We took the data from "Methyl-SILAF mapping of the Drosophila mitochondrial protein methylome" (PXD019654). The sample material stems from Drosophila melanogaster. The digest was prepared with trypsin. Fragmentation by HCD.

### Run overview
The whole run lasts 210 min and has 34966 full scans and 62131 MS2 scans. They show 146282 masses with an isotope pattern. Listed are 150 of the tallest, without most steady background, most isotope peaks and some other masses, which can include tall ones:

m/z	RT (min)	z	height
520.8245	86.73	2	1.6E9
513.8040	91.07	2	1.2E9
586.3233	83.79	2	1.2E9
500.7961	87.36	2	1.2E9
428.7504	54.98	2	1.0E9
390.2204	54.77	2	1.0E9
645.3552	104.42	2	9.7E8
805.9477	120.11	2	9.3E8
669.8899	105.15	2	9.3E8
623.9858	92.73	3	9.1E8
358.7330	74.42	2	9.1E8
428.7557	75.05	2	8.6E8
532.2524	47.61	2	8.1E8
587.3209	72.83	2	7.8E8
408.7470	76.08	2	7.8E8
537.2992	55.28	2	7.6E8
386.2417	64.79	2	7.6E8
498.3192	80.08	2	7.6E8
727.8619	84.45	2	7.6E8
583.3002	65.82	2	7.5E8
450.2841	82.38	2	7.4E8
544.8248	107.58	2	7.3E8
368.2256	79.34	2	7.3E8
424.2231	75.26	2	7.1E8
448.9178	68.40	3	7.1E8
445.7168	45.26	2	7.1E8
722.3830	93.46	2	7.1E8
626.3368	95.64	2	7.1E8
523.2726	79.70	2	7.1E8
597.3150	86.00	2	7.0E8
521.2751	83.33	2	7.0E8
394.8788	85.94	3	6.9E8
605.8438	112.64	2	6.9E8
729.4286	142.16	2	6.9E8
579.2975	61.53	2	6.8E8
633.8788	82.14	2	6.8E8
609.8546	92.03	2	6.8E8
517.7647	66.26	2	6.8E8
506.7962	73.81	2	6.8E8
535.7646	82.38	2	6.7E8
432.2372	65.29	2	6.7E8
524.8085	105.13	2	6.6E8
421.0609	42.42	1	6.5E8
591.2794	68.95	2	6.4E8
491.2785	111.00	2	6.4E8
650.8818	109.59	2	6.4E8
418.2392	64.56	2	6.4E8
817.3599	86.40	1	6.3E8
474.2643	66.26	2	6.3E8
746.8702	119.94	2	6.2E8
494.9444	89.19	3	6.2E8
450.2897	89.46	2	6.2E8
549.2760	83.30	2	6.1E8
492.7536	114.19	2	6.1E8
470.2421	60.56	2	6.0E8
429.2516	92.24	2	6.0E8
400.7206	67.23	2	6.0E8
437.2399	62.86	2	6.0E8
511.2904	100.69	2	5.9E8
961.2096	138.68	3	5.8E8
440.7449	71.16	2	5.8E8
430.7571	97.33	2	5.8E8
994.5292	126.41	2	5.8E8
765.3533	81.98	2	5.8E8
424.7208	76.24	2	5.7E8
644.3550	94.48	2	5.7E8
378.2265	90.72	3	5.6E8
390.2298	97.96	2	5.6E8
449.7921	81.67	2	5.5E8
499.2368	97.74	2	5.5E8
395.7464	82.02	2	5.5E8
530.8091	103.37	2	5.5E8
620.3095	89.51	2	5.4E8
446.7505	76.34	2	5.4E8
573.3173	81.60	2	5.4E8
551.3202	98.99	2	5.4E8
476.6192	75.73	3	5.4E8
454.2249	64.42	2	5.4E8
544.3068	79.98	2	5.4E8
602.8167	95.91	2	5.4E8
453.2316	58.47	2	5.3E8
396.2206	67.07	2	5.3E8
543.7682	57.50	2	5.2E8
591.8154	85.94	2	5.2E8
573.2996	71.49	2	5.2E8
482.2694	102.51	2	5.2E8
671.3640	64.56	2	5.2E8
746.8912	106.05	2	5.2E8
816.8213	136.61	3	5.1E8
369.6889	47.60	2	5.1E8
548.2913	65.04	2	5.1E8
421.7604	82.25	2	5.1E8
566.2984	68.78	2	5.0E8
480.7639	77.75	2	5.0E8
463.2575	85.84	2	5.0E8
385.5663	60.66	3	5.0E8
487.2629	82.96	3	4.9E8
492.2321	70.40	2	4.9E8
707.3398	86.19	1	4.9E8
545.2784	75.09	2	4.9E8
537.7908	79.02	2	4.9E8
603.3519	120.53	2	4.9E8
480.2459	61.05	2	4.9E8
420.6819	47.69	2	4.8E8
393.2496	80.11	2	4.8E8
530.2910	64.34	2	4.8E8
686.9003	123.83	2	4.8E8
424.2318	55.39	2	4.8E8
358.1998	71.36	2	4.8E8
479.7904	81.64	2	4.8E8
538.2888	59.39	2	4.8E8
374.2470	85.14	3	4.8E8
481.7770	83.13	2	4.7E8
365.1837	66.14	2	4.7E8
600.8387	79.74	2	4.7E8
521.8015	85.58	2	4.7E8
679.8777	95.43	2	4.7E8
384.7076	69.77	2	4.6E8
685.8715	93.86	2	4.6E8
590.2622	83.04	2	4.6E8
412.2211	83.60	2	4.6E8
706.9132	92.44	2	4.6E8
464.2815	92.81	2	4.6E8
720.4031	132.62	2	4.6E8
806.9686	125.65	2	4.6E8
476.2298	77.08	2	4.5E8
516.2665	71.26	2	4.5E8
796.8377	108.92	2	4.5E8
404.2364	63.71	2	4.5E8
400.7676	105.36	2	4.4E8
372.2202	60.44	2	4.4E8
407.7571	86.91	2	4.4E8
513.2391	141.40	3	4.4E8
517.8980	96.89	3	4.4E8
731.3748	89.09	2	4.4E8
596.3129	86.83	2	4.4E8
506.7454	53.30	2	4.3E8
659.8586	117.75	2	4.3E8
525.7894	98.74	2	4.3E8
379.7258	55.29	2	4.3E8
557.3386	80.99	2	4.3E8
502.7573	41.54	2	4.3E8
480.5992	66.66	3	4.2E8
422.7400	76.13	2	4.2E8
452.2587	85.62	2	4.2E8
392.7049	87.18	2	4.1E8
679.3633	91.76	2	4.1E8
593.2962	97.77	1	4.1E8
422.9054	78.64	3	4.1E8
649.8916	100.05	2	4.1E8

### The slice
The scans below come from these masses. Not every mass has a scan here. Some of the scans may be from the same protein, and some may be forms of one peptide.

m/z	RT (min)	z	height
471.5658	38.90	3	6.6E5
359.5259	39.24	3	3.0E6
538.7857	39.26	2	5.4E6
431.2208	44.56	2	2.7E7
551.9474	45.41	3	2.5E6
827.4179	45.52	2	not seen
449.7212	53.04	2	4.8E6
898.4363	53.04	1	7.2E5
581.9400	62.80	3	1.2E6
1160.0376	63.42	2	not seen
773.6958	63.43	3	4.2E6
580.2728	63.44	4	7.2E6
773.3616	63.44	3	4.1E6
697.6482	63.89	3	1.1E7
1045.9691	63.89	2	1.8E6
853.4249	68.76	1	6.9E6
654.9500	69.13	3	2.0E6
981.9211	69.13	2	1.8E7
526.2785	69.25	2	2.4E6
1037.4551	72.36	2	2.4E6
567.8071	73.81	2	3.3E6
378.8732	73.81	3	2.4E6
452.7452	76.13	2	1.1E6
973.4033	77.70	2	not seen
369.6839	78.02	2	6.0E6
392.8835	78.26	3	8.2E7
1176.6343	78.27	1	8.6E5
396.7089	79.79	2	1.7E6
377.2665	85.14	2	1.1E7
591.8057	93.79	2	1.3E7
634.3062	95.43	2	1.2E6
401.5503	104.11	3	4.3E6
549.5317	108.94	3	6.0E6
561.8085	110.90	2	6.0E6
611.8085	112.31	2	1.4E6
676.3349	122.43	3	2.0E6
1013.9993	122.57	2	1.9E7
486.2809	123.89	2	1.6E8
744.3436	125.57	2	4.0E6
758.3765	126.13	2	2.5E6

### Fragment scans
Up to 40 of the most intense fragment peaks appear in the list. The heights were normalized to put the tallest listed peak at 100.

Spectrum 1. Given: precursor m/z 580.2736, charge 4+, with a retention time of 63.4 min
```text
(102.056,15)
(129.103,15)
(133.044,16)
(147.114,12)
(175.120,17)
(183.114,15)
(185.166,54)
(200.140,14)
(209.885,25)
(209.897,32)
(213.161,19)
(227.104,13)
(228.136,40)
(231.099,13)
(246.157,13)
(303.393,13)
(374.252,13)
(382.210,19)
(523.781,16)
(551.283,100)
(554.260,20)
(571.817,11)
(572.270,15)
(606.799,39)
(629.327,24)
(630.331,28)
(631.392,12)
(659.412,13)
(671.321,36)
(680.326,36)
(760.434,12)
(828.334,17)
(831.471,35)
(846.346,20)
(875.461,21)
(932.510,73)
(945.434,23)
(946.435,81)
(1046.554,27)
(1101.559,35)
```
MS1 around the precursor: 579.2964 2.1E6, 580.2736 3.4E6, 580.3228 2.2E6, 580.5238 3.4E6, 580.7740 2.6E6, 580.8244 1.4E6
Candidates, best first:
* QATVGDC(cam)NIEEPEDEEKKAR	0.99
Protein: Acyl-CoA binding protein 6, isoform A (Acbp6, Q9VS21)
Fragment assignments: y9(2+) at 551.283 | int. NI at 228.136 | y10-18(2+) at 606.799 | y11-18(2+) at 671.321 | y11(2+) at 680.326 | y9 at 1101.559 | y7 at 875.461 | b8 at 846.346 | b6-18 at 554.260 | b4-18 at 382.210 | b8-18 at 828.334 | y1 at 175.120 | immonium C(cam) at 133.044 | b6 at 572.270 | immonium E at 102.056 | int. KA at 200.140 | y2 at 246.157 | int. EP at 227.104 | y3 at 374.252 | y6 at 760.434 | y5 at 631.392

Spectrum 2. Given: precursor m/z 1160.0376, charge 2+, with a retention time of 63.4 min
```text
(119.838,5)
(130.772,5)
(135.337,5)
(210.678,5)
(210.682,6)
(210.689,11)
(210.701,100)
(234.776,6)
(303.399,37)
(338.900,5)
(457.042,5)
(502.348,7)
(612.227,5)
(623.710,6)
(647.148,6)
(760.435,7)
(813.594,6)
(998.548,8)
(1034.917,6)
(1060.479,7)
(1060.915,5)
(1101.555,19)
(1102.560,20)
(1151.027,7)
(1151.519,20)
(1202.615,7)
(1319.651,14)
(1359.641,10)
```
Candidates, best first:
* QATVGDC(cam)NIEEPEDEEKKAR via the M+1 peak	0.55
Protein: Acyl-CoA binding protein 6, isoform A (Acbp6, Q9VS21), if the peptide is right
Fragment assignments: y9 isotope at 1102.560 | precursor-17(2+) isotope at 1151.519 | y9 at 1101.555 | y11 at 1359.641 | y6 at 760.435 | precursor-17(2+) at 1151.027 | y4 at 502.348

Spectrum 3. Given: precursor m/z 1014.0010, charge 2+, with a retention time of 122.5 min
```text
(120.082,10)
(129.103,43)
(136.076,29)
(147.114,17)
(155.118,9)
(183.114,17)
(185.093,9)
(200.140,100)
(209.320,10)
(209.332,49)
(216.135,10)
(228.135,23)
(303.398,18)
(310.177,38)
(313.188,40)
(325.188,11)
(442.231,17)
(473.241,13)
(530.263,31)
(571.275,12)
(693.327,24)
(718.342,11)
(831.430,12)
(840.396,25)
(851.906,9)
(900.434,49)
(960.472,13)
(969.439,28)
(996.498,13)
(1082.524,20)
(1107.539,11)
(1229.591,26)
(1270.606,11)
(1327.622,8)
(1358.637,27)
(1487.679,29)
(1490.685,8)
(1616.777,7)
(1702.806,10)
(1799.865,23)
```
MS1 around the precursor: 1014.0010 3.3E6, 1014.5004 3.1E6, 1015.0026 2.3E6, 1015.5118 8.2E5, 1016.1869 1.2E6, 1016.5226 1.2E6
Candidates, best first:
* NLPSKEEFLEFYGYYK	0.99
Protein: Acyl-CoA binding protein 6, isoform A (Acbp6, Q9VS21)
Fragment assignments: a2 at 200.140 | y14(2+) at 900.434 | y1-18 at 129.103 | int. PSK at 313.188 | y2 at 310.177 | y4 at 530.263 | y11 at 1487.679 | immonium Y at 136.076 | y7 at 969.439 | y10 at 1358.637 | y9 at 1229.591 | y6 at 840.396 | y5 at 693.327 | b2 at 228.135 | y14 at 1799.865 | y8 at 1082.524 | y1 at 147.114 | int. PSKE at 442.231 | y3 at 473.241 | int. PSKEE at 571.275 | int. PSKEEF at 718.342 | b3 at 325.188 | immonium F at 120.082 | int. SK at 216.135 | y13 at 1702.806 | y13(2+) at 851.906 | int. PS at 185.093

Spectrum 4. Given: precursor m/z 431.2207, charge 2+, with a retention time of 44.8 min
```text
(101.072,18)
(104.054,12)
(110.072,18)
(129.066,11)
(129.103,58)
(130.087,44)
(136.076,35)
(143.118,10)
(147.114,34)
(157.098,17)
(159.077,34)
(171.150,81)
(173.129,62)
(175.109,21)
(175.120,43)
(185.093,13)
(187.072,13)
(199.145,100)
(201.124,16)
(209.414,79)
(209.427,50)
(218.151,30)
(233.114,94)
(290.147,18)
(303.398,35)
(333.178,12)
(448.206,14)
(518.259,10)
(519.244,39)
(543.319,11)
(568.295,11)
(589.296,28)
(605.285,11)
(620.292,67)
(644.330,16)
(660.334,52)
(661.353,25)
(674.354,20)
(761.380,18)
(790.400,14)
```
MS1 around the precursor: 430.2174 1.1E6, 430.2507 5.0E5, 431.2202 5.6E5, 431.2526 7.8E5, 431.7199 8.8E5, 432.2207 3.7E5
Candidates, best first:
* AGLTADDAK	0.99
Protein: Acyl-CoA binding protein 6, isoform A (Acbp6, Q9VS21)
Fragment assignments: y6 at 620.292 | y1-18 at 129.103 | y1-17 at 130.087 | y5 at 519.244 | y1 at 147.114 | y2 at 218.151 | a2 at 101.072 | y2-17 at 201.124 | y8 at 790.400 | y4 at 448.206 | y3 at 333.178 | b2 at 129.066

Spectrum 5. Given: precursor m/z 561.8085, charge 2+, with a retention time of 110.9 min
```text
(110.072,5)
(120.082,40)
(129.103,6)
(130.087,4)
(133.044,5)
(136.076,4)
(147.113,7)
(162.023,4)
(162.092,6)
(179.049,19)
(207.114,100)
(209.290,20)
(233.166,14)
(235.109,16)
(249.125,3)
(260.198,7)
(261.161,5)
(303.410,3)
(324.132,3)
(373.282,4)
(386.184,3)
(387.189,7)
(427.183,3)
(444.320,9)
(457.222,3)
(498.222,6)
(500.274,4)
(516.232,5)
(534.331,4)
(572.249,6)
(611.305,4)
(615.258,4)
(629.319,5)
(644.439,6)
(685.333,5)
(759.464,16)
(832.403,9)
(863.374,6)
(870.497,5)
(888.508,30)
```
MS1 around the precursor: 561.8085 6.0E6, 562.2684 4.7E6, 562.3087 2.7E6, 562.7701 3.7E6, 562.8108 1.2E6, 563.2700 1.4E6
Candidates, best first:
* SFEDSIALIK	0.99
Protein: Ferritin light chain (Fer2LCH, Q9VA83)
Fragment assignments: a2 at 207.114 | immonium F at 120.082 | y8 at 888.508 | b2 at 235.109 | y7 at 759.464 | y4 at 444.320 | y1 at 147.113 | y2 at 260.198 | int. DSIA at 387.189 | y6 at 644.439 | y1-18 at 129.103 | y8-18 at 870.497 | y1-17 at 130.087 | y3 at 373.282

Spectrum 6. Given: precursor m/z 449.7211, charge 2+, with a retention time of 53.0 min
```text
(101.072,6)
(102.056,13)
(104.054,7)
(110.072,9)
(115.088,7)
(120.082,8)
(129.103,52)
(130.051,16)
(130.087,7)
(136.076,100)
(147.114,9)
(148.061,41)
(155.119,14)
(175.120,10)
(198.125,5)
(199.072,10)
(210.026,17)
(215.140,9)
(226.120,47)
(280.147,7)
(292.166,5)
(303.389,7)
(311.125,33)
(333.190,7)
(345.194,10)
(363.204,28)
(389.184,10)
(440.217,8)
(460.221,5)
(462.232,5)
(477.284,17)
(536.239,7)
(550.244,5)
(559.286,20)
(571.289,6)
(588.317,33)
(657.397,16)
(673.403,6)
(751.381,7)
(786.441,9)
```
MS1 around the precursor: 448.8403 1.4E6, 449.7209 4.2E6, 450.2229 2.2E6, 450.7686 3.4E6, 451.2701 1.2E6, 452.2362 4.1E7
Candidates, best first:
* KYAPQYE	0.98
Protein: Acyl-CoA binding protein 6, isoform A (Acbp6, Q9VS21)
Fragment assignments: immonium Y at 136.076 | int. PQ at 226.120 | y1 at 148.061 | b5 at 588.317 | y2 at 311.125 | b3 at 363.204 | y1-18 at 130.051 | immonium E at 102.056 | b3-18 at 345.194 | int. PQY at 389.184 | b6 at 751.381 | y4 at 536.239 | immonium Q at 101.072 | b5-17 at 571.289 | b2 at 292.166 | int. PQ-28 at 198.125 | int. YAPQ at 460.221

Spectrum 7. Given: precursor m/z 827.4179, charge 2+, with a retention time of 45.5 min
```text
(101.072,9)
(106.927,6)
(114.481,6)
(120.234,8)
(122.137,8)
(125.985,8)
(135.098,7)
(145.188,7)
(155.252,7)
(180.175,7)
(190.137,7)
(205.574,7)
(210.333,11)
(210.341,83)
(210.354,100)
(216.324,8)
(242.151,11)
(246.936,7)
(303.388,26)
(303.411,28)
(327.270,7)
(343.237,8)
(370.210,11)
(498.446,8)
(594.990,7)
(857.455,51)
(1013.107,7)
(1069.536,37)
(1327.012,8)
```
Candidates, best first:
* LQQSQPDPAEEQKR	0.90
Protein: RH17559p (Tom5, Q8IRD0)
Fragment assignments: y7 at 857.455 | y9 at 1069.536 | b2 at 242.151 | b3 at 370.210 | immonium Q at 101.072

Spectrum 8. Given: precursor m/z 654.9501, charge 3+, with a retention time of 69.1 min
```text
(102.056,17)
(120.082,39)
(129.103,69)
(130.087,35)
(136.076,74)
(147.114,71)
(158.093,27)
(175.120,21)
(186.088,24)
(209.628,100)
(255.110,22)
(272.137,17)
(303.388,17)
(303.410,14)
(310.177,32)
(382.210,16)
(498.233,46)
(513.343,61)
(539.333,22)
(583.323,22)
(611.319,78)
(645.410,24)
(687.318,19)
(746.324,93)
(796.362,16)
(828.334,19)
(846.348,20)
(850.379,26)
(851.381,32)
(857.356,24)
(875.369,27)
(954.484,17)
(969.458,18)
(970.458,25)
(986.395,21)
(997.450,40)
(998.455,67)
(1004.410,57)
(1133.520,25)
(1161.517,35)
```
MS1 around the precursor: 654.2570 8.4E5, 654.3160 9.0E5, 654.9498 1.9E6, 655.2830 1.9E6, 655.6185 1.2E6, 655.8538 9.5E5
Candidates, best first:
* QATVGDC(cam)NIEEPEDEEK	0.90
Protein: Acyl-CoA binding protein 6, isoform A (Acbp6, Q9VS21)
Fragment assignments: y6 at 746.324 | y1 at 147.114 | y1-18 at 129.103 | y8 at 1004.410 | y1-17 at 130.087 | y7 at 875.369 | y7-18 at 857.356 | y8-18 at 986.395 | b8 at 846.348 | b8-18 at 828.334 | immonium E at 102.056 | b4-18 at 382.210

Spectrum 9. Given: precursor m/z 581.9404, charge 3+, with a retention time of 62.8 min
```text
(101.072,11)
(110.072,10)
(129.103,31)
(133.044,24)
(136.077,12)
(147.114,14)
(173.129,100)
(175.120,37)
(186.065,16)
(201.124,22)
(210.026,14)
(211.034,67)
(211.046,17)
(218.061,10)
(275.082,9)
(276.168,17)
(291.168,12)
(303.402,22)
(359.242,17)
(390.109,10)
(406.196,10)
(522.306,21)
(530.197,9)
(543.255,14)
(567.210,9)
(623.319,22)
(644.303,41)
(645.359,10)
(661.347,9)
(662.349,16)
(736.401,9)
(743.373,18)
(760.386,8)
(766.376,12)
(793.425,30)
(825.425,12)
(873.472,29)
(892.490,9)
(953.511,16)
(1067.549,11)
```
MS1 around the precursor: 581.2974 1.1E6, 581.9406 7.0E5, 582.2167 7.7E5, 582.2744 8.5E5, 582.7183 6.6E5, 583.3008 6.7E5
Candidates, best first:
* SIC(cam)GGDSGGPLVTHDGSK	0.99
Protein: Jonah 25Biii (Jon25Biii, Q9VMX9)
Fragment assignments: a2 at 173.129 | y6 at 644.303 | y1-18 at 129.103 | immonium C(cam) at 133.044 | b2 at 201.124 | y7 at 743.373 | y9 at 953.511 | y1 at 147.114 | y5 at 543.255 | y3 at 291.168 | y11 at 1067.549 | immonium H at 110.072 | y4 at 406.196 | int. C(cam)GGD at 390.109 | int. C(cam)GG at 275.082

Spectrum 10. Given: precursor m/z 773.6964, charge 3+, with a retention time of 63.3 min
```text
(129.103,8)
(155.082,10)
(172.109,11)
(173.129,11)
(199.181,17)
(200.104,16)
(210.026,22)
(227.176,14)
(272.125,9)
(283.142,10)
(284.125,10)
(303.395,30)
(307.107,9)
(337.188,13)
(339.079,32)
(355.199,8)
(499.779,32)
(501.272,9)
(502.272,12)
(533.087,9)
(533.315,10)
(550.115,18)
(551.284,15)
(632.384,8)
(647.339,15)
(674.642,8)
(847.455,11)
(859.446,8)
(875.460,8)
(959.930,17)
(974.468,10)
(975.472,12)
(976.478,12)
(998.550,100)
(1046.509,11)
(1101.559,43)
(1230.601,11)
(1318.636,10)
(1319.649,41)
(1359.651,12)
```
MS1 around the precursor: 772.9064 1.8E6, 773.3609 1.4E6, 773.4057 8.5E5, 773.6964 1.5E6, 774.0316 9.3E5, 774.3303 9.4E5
Candidates, best first:
* QATVGDC(cam)NIEEPEDEEKKAR via the M+1 peak	0.90
Protein: Acyl-CoA binding protein 6, isoform A (Acbp6, Q9VS21)
Fragment assignments: y9 at 1101.559 | y16(2+) at 959.930 | b2 at 200.104 | y9(2+) at 551.284 | y11 at 1359.651 | y10 at 1230.601 | a2 at 172.109 | b3-18 at 283.142 | b3-17 at 284.125 | int. VGD at 272.125 | y7 at 875.460

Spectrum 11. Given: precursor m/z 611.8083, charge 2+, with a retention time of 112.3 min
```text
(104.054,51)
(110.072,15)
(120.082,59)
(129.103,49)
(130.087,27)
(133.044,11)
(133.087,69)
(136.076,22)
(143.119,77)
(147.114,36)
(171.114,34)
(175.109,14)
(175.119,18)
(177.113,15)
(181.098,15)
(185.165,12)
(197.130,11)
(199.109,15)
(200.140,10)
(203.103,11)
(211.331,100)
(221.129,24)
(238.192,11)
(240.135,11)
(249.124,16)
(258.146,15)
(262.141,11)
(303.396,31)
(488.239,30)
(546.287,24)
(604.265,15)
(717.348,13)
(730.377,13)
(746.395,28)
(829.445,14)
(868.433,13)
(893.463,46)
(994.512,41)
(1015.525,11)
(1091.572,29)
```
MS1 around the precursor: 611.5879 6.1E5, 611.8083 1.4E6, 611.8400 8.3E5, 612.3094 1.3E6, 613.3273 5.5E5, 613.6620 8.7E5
Candidates, best first:
* MPTFEEIVEK	0.99
Protein: Acyl-CoA binding protein 6, isoform A (Acbp6, Q9VS21)
Fragment assignments: immonium F at 120.082 | immonium M at 104.054 | y1-18 at 129.103 | y7 at 893.463 | y8 at 994.512 | y1 at 147.114 | y9 at 1091.572 | y6 at 746.395 | y1-17 at 130.087 | y9(2+) at 546.287 | y2-18 at 258.146 | int. PTFEE at 604.265 | int. PTFEEI at 717.348

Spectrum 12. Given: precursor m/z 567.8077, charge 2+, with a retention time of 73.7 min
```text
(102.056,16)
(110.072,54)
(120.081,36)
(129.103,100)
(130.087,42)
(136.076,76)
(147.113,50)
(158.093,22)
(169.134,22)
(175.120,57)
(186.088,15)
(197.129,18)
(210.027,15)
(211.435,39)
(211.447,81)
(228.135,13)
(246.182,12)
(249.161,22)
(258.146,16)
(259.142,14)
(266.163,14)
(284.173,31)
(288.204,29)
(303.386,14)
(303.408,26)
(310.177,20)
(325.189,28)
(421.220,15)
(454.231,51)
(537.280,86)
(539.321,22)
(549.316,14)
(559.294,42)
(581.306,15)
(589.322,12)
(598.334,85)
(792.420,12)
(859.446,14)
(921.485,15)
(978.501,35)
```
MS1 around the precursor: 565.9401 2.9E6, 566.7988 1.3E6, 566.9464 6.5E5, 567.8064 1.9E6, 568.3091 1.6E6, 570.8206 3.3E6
Candidates, best first:
* RGGIVDFNTR	0.99
Protein: Ferritin light chain (Fer2LCH, Q9VA83)
Fragment assignments: y4 at 537.280 | b6 at 598.334 | y1 at 175.120 | precursor-17(2+) at 559.294 | immonium F at 120.081 | y9 at 978.501 | y1-17 at 158.093 | b6-17 at 581.306 | b8-18(2+) at 421.220 | y8 at 921.485 | b8 at 859.446 | y2-17 at 259.142 | int. GGI at 228.135

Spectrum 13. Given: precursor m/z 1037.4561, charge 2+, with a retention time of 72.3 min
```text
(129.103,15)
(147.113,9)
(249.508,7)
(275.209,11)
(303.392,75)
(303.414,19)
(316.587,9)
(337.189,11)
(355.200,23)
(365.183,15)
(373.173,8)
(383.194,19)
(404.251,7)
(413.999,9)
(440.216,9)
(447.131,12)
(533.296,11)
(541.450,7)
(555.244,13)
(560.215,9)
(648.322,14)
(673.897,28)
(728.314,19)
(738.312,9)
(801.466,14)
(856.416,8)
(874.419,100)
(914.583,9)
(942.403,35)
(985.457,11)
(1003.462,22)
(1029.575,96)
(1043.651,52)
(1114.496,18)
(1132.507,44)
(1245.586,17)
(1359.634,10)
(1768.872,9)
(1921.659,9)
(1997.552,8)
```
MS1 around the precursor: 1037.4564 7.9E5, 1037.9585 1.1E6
Candidates, best first:
* (pyro)-QATVGDC(cam)NIEEPEDEEKK	0.99
Protein: Acyl-CoA binding protein 6, isoform A (Acbp6, Q9VS21)
Fragment assignments: y7 at 874.419 | y9 at 1132.507 | b9 at 942.403 | a4 at 355.200 | y8 at 1003.462 | int. PEDEEK at 728.314 | b4 at 383.194 | y9-18 at 1114.496 | y10 at 1245.586 | b4-18 at 365.183 | y1-18 at 129.103 | y5 at 648.322 | b6 at 555.244 | int. GDC(cam)N at 447.131 | y4 at 533.296 | y8-18 at 985.457 | y2 at 275.209 | y11 at 1359.634 | y1 at 147.113 | b5 at 440.216 | int. TVGD at 373.173 | y7-18 at 856.416 | y3 at 404.251

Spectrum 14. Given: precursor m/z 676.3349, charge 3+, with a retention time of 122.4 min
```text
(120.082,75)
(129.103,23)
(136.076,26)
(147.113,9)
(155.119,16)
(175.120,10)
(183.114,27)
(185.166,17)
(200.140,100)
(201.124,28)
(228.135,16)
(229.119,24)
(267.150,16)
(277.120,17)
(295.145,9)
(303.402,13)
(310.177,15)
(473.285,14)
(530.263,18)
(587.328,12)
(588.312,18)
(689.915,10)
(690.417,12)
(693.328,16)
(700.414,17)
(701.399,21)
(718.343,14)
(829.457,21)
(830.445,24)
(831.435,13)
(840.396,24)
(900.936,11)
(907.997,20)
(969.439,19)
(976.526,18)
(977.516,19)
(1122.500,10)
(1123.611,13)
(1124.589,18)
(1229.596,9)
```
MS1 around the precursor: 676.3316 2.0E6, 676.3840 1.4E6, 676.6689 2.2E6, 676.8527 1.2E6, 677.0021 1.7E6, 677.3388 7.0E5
Same neutral mass as scan 3, at another charge and at about the same time. The peaks in common include scan 3's b2, y1, y2, y4, y5, y6, y7 and y9.
Candidates, best first:
* NLPSKEEFLEFYGYYK	0.99
Protein: Acyl-CoA binding protein 6, isoform A (Acbp6, Q9VS21)
Fragment assignments: a2 at 200.140 | immonium F at 120.082 | immonium Y at 136.076 | y6 at 840.396 | y1-18 at 129.103 | y7 at 969.439 | y4 at 530.263 | int. EF at 277.120 | y5 at 693.328 | b2 at 228.135 | y2 at 310.177 | int. PSKEEF at 718.343 | y9 at 1229.596 | y1 at 147.113

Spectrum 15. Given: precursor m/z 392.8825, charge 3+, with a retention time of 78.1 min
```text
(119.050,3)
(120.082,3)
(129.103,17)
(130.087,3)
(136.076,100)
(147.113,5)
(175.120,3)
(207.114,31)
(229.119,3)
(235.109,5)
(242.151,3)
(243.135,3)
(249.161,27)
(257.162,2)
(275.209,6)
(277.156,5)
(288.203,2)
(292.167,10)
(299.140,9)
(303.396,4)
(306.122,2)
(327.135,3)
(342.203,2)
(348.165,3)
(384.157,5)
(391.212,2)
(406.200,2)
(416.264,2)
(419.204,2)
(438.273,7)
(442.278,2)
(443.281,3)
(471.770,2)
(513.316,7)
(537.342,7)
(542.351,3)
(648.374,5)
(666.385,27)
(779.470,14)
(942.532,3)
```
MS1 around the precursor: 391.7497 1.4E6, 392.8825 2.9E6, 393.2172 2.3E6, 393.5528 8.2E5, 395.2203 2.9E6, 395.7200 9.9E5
Candidates, best first:
* AYYIEVYKK	0.99
Protein: Acyl-CoA binding protein 6, isoform A (Acbp6, Q9VS21)
Fragment assignments: immonium Y at 136.076 | a2 at 207.114 | int. YI-28 at 249.161 | y5 at 666.385 | y1-18 at 129.103 | y6 at 779.470 | int. YK at 292.167 | int. YY-28 at 299.140 | y3 at 438.273 | y4 at 537.342 | y2 at 275.209 | int. YI at 277.156 | y5-18 at 648.374 | b2 at 235.109 | y1 at 147.113 | int. IE at 243.135 | int. EV at 229.119 | int. YY at 327.135 | y1-17 at 130.087 | y7 at 942.532 | int. YIE at 406.200 | y7(2+) at 471.770 | int. IEV at 342.203

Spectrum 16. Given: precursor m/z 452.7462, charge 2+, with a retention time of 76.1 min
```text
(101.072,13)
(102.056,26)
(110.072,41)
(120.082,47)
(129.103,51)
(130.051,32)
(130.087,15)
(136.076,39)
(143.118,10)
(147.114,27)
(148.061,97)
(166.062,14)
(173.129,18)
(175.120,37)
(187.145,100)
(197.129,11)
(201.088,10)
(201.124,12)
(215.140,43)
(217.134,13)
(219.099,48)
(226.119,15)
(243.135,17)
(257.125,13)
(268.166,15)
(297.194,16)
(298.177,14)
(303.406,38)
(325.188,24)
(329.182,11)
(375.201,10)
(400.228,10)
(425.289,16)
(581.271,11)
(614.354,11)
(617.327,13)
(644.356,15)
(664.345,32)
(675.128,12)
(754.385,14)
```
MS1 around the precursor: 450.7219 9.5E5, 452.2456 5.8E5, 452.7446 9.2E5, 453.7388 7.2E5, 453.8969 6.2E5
Candidates, best first:
* TITINAAAE via the M+1 peak	0.99
Protein: V-type proton ATPase subunit S1 (VhaAC45, Q7JR49)
Fragment assignments: a2 at 187.145 | y1 at 148.061 | y2 at 219.099 | b2 at 215.140 | y1-18 at 130.051 | immonium E at 102.056 | b3-18 at 298.177 | int. NAA at 257.125 | b2-18 at 197.129 | b6 at 614.354 | int. TIN at 329.182 | y2-18 at 201.088

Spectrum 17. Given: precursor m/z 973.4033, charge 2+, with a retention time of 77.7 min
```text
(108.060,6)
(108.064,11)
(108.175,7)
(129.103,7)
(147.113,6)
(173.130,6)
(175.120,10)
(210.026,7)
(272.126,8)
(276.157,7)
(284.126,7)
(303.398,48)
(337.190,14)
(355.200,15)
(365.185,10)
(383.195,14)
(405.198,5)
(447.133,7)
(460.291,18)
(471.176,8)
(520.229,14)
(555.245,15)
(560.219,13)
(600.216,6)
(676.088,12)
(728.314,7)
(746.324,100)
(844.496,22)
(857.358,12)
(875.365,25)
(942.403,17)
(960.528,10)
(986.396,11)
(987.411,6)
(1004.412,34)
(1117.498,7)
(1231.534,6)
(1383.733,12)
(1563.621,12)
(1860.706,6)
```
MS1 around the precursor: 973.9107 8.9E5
Against scan 8, the neutral mass is about 17.04 Da lighter. The peaks in common include scan 8's y1, y6, y7 and y8.
Candidates, best first:
* (pyro)-QATVGDC(cam)NIEEPEDEEK	0.99
Protein: Acyl-CoA binding protein 6, isoform A (Acbp6, Q9VS21)
Fragment assignments: y6 at 746.324 | y8 at 1004.412 | y7 at 875.365 | b9 at 942.403 | a4 at 355.200 | b6 at 555.245 | y4 at 520.229 | b4 at 383.195 | y7-18 at 857.358 | y13 at 1563.621 | y8-18 at 986.396 | b4-18 at 365.185 | int. VGD at 272.126 | int. EPED at 471.176 | b3 at 284.126 | y9 at 1117.498 | int. GDC(cam)N at 447.133 | y6-18 at 728.314 | y2 at 276.157 | y1-18 at 129.103 | y10 at 1231.534 | int. PEDEE at 600.216 | y1 at 147.113 | y3 at 405.198

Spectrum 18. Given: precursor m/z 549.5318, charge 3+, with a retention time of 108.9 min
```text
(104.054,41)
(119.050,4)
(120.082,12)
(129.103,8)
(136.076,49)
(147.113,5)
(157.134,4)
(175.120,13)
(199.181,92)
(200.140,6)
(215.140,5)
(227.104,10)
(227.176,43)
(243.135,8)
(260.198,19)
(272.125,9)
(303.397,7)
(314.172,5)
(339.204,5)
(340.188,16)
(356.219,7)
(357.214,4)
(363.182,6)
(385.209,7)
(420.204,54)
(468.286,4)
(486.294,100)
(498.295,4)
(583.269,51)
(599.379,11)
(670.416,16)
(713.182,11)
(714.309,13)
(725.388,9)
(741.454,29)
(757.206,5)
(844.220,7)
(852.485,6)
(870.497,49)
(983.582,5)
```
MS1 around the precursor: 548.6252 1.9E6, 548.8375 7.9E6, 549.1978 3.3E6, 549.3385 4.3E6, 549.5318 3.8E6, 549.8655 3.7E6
Candidates, best first: none found

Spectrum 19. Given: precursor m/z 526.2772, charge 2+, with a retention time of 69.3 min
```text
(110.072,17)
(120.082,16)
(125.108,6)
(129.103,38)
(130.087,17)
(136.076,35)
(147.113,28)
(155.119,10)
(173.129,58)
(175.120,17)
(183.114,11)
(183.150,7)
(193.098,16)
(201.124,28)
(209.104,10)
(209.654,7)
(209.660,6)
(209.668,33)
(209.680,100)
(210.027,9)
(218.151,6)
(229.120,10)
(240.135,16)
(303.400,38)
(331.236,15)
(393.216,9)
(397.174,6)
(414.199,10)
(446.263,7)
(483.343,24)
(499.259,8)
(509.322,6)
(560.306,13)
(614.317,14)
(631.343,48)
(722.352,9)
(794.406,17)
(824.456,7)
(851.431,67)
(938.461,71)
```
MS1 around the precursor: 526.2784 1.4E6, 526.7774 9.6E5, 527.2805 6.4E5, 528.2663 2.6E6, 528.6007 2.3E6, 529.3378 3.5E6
Candidates, best first:
* LSGYANDLAK	0.99
Protein: Ferritin light chain (Fer2LCH, Q9VA83)
Fragment assignments: y9 at 938.461 | y8 at 851.431 | a2 at 173.129 | y6 at 631.343 | y1-18 at 129.103 | immonium Y at 136.076 | b2 at 201.124 | y1 at 147.113 | y1-17 at 130.087 | y7 at 794.406 | b3-18 at 240.135 | y3 at 331.236 | y6-17 at 614.317 | y5 at 560.306 | b2-18 at 183.114 | int. DL at 229.120 | int. ANDL at 414.199 | y4 at 446.263 | y2 at 218.151

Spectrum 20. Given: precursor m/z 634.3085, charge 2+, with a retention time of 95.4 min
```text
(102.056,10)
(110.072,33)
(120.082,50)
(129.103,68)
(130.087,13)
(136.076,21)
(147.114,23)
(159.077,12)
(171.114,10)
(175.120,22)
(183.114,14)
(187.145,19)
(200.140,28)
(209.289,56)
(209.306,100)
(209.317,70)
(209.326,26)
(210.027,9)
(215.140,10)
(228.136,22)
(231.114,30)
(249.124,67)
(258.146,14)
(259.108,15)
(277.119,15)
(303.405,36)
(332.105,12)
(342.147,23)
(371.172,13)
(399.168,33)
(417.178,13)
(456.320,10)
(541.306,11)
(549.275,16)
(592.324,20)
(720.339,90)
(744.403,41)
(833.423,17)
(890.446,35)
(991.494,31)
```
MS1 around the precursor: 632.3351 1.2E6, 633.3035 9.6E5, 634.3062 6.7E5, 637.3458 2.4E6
Candidates, best first: no confident match

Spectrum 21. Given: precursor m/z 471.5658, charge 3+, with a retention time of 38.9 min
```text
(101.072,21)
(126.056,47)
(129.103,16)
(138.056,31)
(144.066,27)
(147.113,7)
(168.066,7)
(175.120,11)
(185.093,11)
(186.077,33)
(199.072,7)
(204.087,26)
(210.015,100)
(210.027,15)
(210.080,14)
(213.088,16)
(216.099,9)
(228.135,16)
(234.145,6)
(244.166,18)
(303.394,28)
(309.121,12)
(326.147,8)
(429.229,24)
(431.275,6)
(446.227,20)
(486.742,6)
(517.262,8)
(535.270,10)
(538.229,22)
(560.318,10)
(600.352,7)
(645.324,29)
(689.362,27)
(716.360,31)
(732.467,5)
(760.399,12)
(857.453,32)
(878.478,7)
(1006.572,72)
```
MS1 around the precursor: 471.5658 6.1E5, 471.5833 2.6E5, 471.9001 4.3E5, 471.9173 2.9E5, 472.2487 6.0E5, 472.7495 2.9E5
Candidates, best first:
* QSQPDPAEEQKR	0.99
Protein: RH17559p (Tom5, Q8IRD0)
Fragment assignments: y7 at 857.453 | y5 at 689.362 | y7(2+) at 429.229 | b5-18 at 538.229 | a1 at 101.072 | y6 at 760.399 | y1 at 175.120 | y4 at 560.318 | y9(2+) at 535.270 | b2 at 216.099 | b3-18 at 326.147 | b2-17 at 199.072 | y3 at 431.275 | y8(2+) at 486.742

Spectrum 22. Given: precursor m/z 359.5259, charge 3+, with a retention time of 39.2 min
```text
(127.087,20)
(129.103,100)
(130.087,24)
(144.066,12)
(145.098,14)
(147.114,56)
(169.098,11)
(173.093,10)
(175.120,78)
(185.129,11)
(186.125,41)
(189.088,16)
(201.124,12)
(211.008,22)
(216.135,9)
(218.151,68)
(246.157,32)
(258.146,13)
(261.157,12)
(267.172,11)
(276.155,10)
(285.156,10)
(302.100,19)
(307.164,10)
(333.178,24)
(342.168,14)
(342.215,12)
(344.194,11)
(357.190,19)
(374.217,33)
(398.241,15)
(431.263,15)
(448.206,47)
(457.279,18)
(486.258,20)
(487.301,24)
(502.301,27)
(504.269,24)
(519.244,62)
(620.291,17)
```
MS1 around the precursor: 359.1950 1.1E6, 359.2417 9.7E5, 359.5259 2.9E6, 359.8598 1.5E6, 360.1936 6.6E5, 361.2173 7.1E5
Relative to scan 4, the neutral mass is about 215.13 Da heavier. The peaks in common include that scan's y1, y2, y3, y4, y5 and y6. Shifted by that mass: that scan's b2 to 344.194 (b4 here).
Candidates, best first:
* SKAGLTADDAK	0.99
Protein: Acyl-CoA binding protein 6, isoform A (Acbp6, Q9VS21)
Fragment assignments: y1-18 at 129.103 | y2 at 218.151 | y5 at 519.244 | y1 at 147.114 | y4 at 448.206 | y3 at 333.178 | y1-17 at 130.087 | int. ADD at 302.100 | b5 at 457.279 | y6 at 620.291 | y2-17 at 201.124 | b4 at 344.194 | b2 at 216.135

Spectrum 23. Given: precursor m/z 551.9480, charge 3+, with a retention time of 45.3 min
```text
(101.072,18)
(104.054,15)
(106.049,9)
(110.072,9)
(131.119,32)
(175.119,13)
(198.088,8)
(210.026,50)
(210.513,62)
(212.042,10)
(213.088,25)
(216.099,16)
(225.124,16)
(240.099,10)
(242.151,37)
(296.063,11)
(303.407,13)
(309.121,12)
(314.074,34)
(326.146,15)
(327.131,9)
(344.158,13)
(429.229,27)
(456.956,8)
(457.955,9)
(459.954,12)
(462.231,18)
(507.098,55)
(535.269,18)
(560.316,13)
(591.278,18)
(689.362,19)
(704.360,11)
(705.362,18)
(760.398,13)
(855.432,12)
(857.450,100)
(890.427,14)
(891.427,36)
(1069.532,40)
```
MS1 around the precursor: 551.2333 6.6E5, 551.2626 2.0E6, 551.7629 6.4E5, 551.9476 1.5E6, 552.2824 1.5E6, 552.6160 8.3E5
The same neutral mass as scan 7, at another charge and at about the same time. Recurring here: scan 7's b2, y7 and y9.
Candidates, best first:
* LQQSQPDPAEEQKR	0.99
Protein: RH17559p (Tom5, Q8IRD0)
Fragment assignments: y7 at 857.450 | y9 at 1069.532 | b2 at 242.151 | y7(2+) at 429.229 | y5 at 689.362 | y9(2+) at 535.269 | immonium Q at 101.072 | b2-17 at 225.124 | int. QQS-18 at 326.146 | y6 at 760.398 | y4 at 560.316 | y1 at 175.119 | int. QQS at 344.158

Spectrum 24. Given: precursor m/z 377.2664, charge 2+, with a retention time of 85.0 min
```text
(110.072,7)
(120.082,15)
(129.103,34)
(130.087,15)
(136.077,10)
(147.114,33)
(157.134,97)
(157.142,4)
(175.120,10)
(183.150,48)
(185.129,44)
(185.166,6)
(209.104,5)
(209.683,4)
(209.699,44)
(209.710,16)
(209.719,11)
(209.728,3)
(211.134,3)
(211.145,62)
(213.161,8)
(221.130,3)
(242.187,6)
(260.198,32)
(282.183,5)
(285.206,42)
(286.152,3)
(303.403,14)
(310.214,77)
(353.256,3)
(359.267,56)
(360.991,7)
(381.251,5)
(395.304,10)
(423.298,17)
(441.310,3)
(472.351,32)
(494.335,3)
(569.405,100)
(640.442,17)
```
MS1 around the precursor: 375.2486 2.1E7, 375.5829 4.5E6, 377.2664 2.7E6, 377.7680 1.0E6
Candidates, best first:
* LAPIVLK	0.99
Protein: RH17559p (Tom5, Q8IRD0)
Fragment assignments: y5 at 569.405 | a2 at 157.134 | int. PIV at 310.214 | int. PI at 211.145 | y3 at 359.267 | int. PI-28 at 183.150 | b2 at 185.129 | y5(2+) at 285.206 | y1-18 at 129.103 | y1 at 147.114 | y4 at 472.351 | y2 at 260.198 | y6 at 640.442 | int. PIVL at 423.298 | y1-17 at 130.087 | int. IV at 213.161 | int. IV-28 at 185.166 | y2-18 at 242.187 | b3 at 282.183 | int. APIV at 381.251 | b5 at 494.335

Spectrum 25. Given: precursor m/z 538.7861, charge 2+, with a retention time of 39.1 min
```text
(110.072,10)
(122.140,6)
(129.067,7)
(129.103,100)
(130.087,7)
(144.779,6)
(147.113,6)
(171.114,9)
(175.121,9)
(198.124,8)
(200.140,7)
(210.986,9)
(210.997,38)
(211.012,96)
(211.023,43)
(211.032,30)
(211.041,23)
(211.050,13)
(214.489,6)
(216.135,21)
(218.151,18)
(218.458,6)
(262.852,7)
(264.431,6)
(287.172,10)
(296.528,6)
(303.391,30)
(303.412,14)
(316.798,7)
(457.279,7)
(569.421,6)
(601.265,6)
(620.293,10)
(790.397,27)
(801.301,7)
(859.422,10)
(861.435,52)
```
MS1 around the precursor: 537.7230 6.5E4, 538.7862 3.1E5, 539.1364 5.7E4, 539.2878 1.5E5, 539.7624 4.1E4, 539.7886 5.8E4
The same neutral mass as scan 22, in a different charge state and at about the same time. The peaks in common include scan 22's b2, b5, y1, y2 and y6.
Candidates, best first:
* SKAGLTADDAK	0.99
Protein: Acyl-CoA binding protein 6, isoform A (Acbp6, Q9VS21)
Fragment assignments: y1-18 at 129.103 | y9 at 861.435 | y8 at 790.397 | b2 at 216.135 | y2 at 218.151 | b3 at 287.172 | b9 at 859.422 | y6 at 620.293 | b2-18 at 198.124 | b5 at 457.279 | y2-18 at 200.140 | y1-17 at 130.087 | y1 at 147.113

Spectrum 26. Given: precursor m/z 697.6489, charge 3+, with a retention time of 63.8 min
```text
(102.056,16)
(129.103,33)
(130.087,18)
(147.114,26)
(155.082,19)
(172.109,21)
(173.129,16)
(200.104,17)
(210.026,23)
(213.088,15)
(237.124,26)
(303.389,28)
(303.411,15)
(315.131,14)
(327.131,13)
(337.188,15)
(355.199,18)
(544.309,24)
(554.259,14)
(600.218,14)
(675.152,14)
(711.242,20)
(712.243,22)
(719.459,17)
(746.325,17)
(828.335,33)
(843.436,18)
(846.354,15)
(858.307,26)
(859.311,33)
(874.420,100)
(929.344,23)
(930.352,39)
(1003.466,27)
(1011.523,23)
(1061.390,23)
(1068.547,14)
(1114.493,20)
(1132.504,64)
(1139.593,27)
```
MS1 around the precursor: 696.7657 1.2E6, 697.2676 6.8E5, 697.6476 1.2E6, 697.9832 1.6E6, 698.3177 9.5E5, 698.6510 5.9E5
Compared with scan 13, the neutral mass is about 17.03 Da heavier. Shared peaks include scan 13's y1, y7, y8 and y9.
Candidates, best first:
* QATVGDC(cam)NIEEPEDEEKK	0.90
Protein: Acyl-CoA binding protein 6, isoform A (Acbp6, Q9VS21)
Fragment assignments: y7 at 874.420 | y9 at 1132.504 | y1-18 at 129.103 | b8-18 at 828.335 | y8 at 1003.466 | y1 at 147.114 | a2 at 172.109 | y9-18 at 1114.493 | y1-17 at 130.087 | b2 at 200.104 | immonium E at 102.056 | int. PEDEE at 600.218 | b6-18 at 554.259

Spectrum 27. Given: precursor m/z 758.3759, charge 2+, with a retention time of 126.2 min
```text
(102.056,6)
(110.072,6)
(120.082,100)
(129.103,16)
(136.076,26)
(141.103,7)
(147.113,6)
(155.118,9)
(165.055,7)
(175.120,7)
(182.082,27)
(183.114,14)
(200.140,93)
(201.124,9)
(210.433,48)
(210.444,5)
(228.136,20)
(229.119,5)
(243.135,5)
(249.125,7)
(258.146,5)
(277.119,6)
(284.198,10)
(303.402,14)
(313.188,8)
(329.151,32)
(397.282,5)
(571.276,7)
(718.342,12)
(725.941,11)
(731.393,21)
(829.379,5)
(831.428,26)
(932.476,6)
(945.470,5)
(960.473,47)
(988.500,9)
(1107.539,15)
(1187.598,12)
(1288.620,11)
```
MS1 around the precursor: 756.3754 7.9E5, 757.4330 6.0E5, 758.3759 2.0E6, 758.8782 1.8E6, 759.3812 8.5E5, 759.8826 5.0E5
Relative to scan 14, this peptide measures about 511.25 Da lighter. Recurring here: scan 14's b2. Shifted by that mass: that scan's y5 to 182.082 (y1 here), y6 to 329.151 (y2 here), y9 to 718.342 (y5 here).
Candidates, best first:
* NLPSKEEFLEFY	0.75
Protein: Acyl-CoA binding protein 6, isoform A (Acbp6, Q9VS21), if the peptide is right
Fragment assignments: immonium F at 120.082 | a2 at 200.140 | y2 at 329.151 | y1 at 182.082 | immonium Y at 136.076 | b2 at 228.136 | b10 at 1187.598 | y5 at 718.342 | y10 at 1288.620 | int. PSK at 313.188 | y4 at 571.276 | int. EF-28 at 249.125 | immonium E at 102.056 | int. EF at 277.119 | int. LE at 243.135 | y6-18 at 829.379 | b8 at 945.470 | int. KE at 258.146

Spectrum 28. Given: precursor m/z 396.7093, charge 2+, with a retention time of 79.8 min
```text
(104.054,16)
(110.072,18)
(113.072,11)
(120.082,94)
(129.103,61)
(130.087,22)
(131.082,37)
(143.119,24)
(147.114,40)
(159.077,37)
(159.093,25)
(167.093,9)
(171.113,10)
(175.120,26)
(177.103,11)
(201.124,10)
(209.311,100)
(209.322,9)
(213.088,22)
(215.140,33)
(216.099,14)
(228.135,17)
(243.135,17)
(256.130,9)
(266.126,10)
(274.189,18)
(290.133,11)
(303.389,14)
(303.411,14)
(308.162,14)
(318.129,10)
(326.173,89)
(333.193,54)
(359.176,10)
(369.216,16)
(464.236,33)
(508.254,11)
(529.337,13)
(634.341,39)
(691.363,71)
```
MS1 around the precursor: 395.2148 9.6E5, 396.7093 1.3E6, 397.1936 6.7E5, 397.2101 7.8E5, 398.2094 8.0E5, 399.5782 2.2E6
Candidates, best first:
* TGGIMWK	0.99
Protein: V-type proton ATPase subunit S1 (VhaAC45, Q7JR49)
Fragment assignments: y6 at 691.363 | y1-18 at 129.103 | y2 at 333.193 | y1 at 147.114 | y5 at 634.341 | b2 at 159.077 | a2 at 131.082 | y3 at 464.236 | immonium W at 159.093 | y1-17 at 130.087 | int. GGI at 228.135 | immonium M at 104.054 | b3 at 216.099 | int. GGIM at 359.176

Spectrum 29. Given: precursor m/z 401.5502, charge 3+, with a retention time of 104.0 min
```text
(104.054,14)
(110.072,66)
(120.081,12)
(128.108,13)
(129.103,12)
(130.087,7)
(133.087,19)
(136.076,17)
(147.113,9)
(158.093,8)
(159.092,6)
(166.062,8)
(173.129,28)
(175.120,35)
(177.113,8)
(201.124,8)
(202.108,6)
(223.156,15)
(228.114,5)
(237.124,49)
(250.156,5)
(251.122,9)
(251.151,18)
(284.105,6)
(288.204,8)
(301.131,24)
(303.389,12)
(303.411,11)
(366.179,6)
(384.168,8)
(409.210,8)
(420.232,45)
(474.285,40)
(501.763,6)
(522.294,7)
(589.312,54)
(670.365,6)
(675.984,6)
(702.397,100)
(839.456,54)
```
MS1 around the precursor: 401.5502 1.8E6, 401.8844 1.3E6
Candidates, best first:
* VTYHLDWIR	0.99
Protein: Jonah 25Biii (Jon25Biii, Q9VMX9)
Fragment assignments: y5 at 702.397 | immonium H at 110.072 | y6 at 839.456 | y4 at 589.312 | y6(2+) at 420.232 | y3 at 474.285 | y1 at 175.120 | a2 at 173.129 | int. YH at 301.131 | int. HL at 251.151 | immonium Y at 136.076 | int. HL-28 at 223.156 | b2 at 201.124 | y2 at 288.204 | y1-17 at 158.093 | immonium W at 159.092 | int. HLD at 366.179 | y7(2+) at 501.763

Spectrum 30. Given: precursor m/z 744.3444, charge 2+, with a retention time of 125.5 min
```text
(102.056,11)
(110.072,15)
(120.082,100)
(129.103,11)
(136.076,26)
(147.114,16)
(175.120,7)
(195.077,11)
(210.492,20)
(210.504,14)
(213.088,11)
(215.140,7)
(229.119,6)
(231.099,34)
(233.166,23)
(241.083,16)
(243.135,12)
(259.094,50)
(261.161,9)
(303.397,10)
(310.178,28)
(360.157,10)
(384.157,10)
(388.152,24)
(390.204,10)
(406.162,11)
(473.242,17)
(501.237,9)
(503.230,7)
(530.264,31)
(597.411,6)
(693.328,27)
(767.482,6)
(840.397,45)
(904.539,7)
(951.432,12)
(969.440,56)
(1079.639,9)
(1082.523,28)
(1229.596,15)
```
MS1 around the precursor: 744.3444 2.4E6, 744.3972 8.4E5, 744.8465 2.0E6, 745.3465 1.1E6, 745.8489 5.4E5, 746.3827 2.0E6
Against scan 14, this peptide measures about 539.31 Da lighter. Recurring here: scan 14's y1, y2, y4, y5, y6, y7 and y9.
Candidates, best first:
* EEFLEFYGYYK	0.99
Protein: Acyl-CoA binding protein 6, isoform A (Acbp6, Q9VS21)
Fragment assignments: immonium F at 120.082 | y7 at 969.440 | b2 at 259.094 | y6 at 840.397 | a2 at 231.099 | y4 at 530.264 | y2 at 310.178 | y8 at 1082.523 | y5 at 693.328 | immonium Y at 136.076 | b3-18 at 388.152 | int. FL-28 at 233.166 | y3 at 473.242 | b2-18 at 241.083 | y1 at 147.114 | y9 at 1229.596 | int. LE at 243.135 | y7-18 at 951.432 | y1-18 at 129.103 | b3 at 406.162 | a1 at 102.056 | int. YGY at 384.157 | int. EFL at 390.204 | b4-18 at 501.237 | int. FL at 261.161 | int. LE-28 at 215.140

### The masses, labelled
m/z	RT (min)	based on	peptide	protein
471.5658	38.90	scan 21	QSQPDPAEEQKR	Tom5
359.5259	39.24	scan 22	SKAGLTADDAK	Acbp6
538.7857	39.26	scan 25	SKAGLTADDAK	Acbp6
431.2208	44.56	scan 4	AGLTADDAK	Acbp6
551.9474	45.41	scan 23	LQQSQPDPAEEQKR	Tom5
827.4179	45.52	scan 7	LQQSQPDPAEEQKR	Tom5
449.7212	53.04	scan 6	KYAPQYE	Acbp6
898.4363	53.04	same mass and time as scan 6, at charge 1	KYAPQYE	Acbp6
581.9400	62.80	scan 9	SIC(cam)GGDSGGPLVTHDGSK	Jon25Biii
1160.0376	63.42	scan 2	QATVGDC(cam)NIEEPEDEEKKAR via the M+1 peak (uncertain)	Acbp6, if the peptide is right
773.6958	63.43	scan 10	QATVGDC(cam)NIEEPEDEEKKAR via the M+1 peak	Acbp6
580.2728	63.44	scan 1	QATVGDC(cam)NIEEPEDEEKKAR	Acbp6
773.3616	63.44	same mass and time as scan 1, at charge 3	QATVGDC(cam)NIEEPEDEEKKAR	Acbp6
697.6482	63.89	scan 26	QATVGDC(cam)NIEEPEDEEKK	Acbp6
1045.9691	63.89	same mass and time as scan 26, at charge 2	QATVGDC(cam)NIEEPEDEEKK	Acbp6
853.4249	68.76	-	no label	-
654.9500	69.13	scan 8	QATVGDC(cam)NIEEPEDEEK	Acbp6
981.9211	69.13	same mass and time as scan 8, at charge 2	QATVGDC(cam)NIEEPEDEEK	Acbp6
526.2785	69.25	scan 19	LSGYANDLAK	Fer2LCH
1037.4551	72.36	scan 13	(pyro)-QATVGDC(cam)NIEEPEDEEKK	Acbp6
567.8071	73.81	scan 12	RGGIVDFNTR	Fer2LCH
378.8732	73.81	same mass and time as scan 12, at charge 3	RGGIVDFNTR	Fer2LCH
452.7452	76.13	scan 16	TITINAAAE via the M+1 peak	VhaAC45
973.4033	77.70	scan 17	(pyro)-QATVGDC(cam)NIEEPEDEEK	Acbp6
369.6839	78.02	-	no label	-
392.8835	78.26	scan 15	AYYIEVYKK	Acbp6
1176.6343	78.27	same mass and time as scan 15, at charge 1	AYYIEVYKK	Acbp6
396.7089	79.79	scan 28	TGGIMWK	VhaAC45
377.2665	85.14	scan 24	LAPIVLK	Tom5
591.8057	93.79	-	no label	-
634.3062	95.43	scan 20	no label	-
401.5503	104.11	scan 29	VTYHLDWIR	Jon25Biii
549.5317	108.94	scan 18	no label	-
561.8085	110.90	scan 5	SFEDSIALIK	Fer2LCH
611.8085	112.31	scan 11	MPTFEEIVEK	Acbp6
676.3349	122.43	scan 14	NLPSKEEFLEFYGYYK	Acbp6
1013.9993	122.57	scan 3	NLPSKEEFLEFYGYYK	Acbp6
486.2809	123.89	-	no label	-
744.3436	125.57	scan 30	EEFLEFYGYYK	Acbp6
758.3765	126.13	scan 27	NLPSKEEFLEFY (uncertain)	Acbp6, if the peptide is right

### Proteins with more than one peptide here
- Scans 1, 3, 4, 6, 8, 10, 11, 13, 14, 15, 17, 22, 25, 26 and 30: 10 peptides of Acyl-CoA binding protein 6, isoform A (Acbp6, Q9VS21). These scans cover residues 1-10, 16-51 and 57-82 of its 82 residues. Scans 2 and 27 may belong here too.
- Scans 5, 12 and 19: 3 peptides of Ferritin light chain (Fer2LCH, Q9VA83). These scans cover residues 100-109, 114-123 and 197-206 of its 227 residues.
- Scans 7, 21, 23 and 24: 3 peptides of RH17559p (Tom5, Q8IRD0). These scans cover residues 4-17 and 38-44 of its 49 residues.
- Scans 9 and 29: 2 peptides of Jonah 25Biii (Jon25Biii, Q9VMX9). These scans cover residues 202-219 and 243-251 of its 258 residues.
- Scans 16 and 28: 2 peptides of V-type proton ATPase subunit S1 (VhaAC45, Q7JR49). These scans cover residues 191-197 and 371-379 of its 379 residues.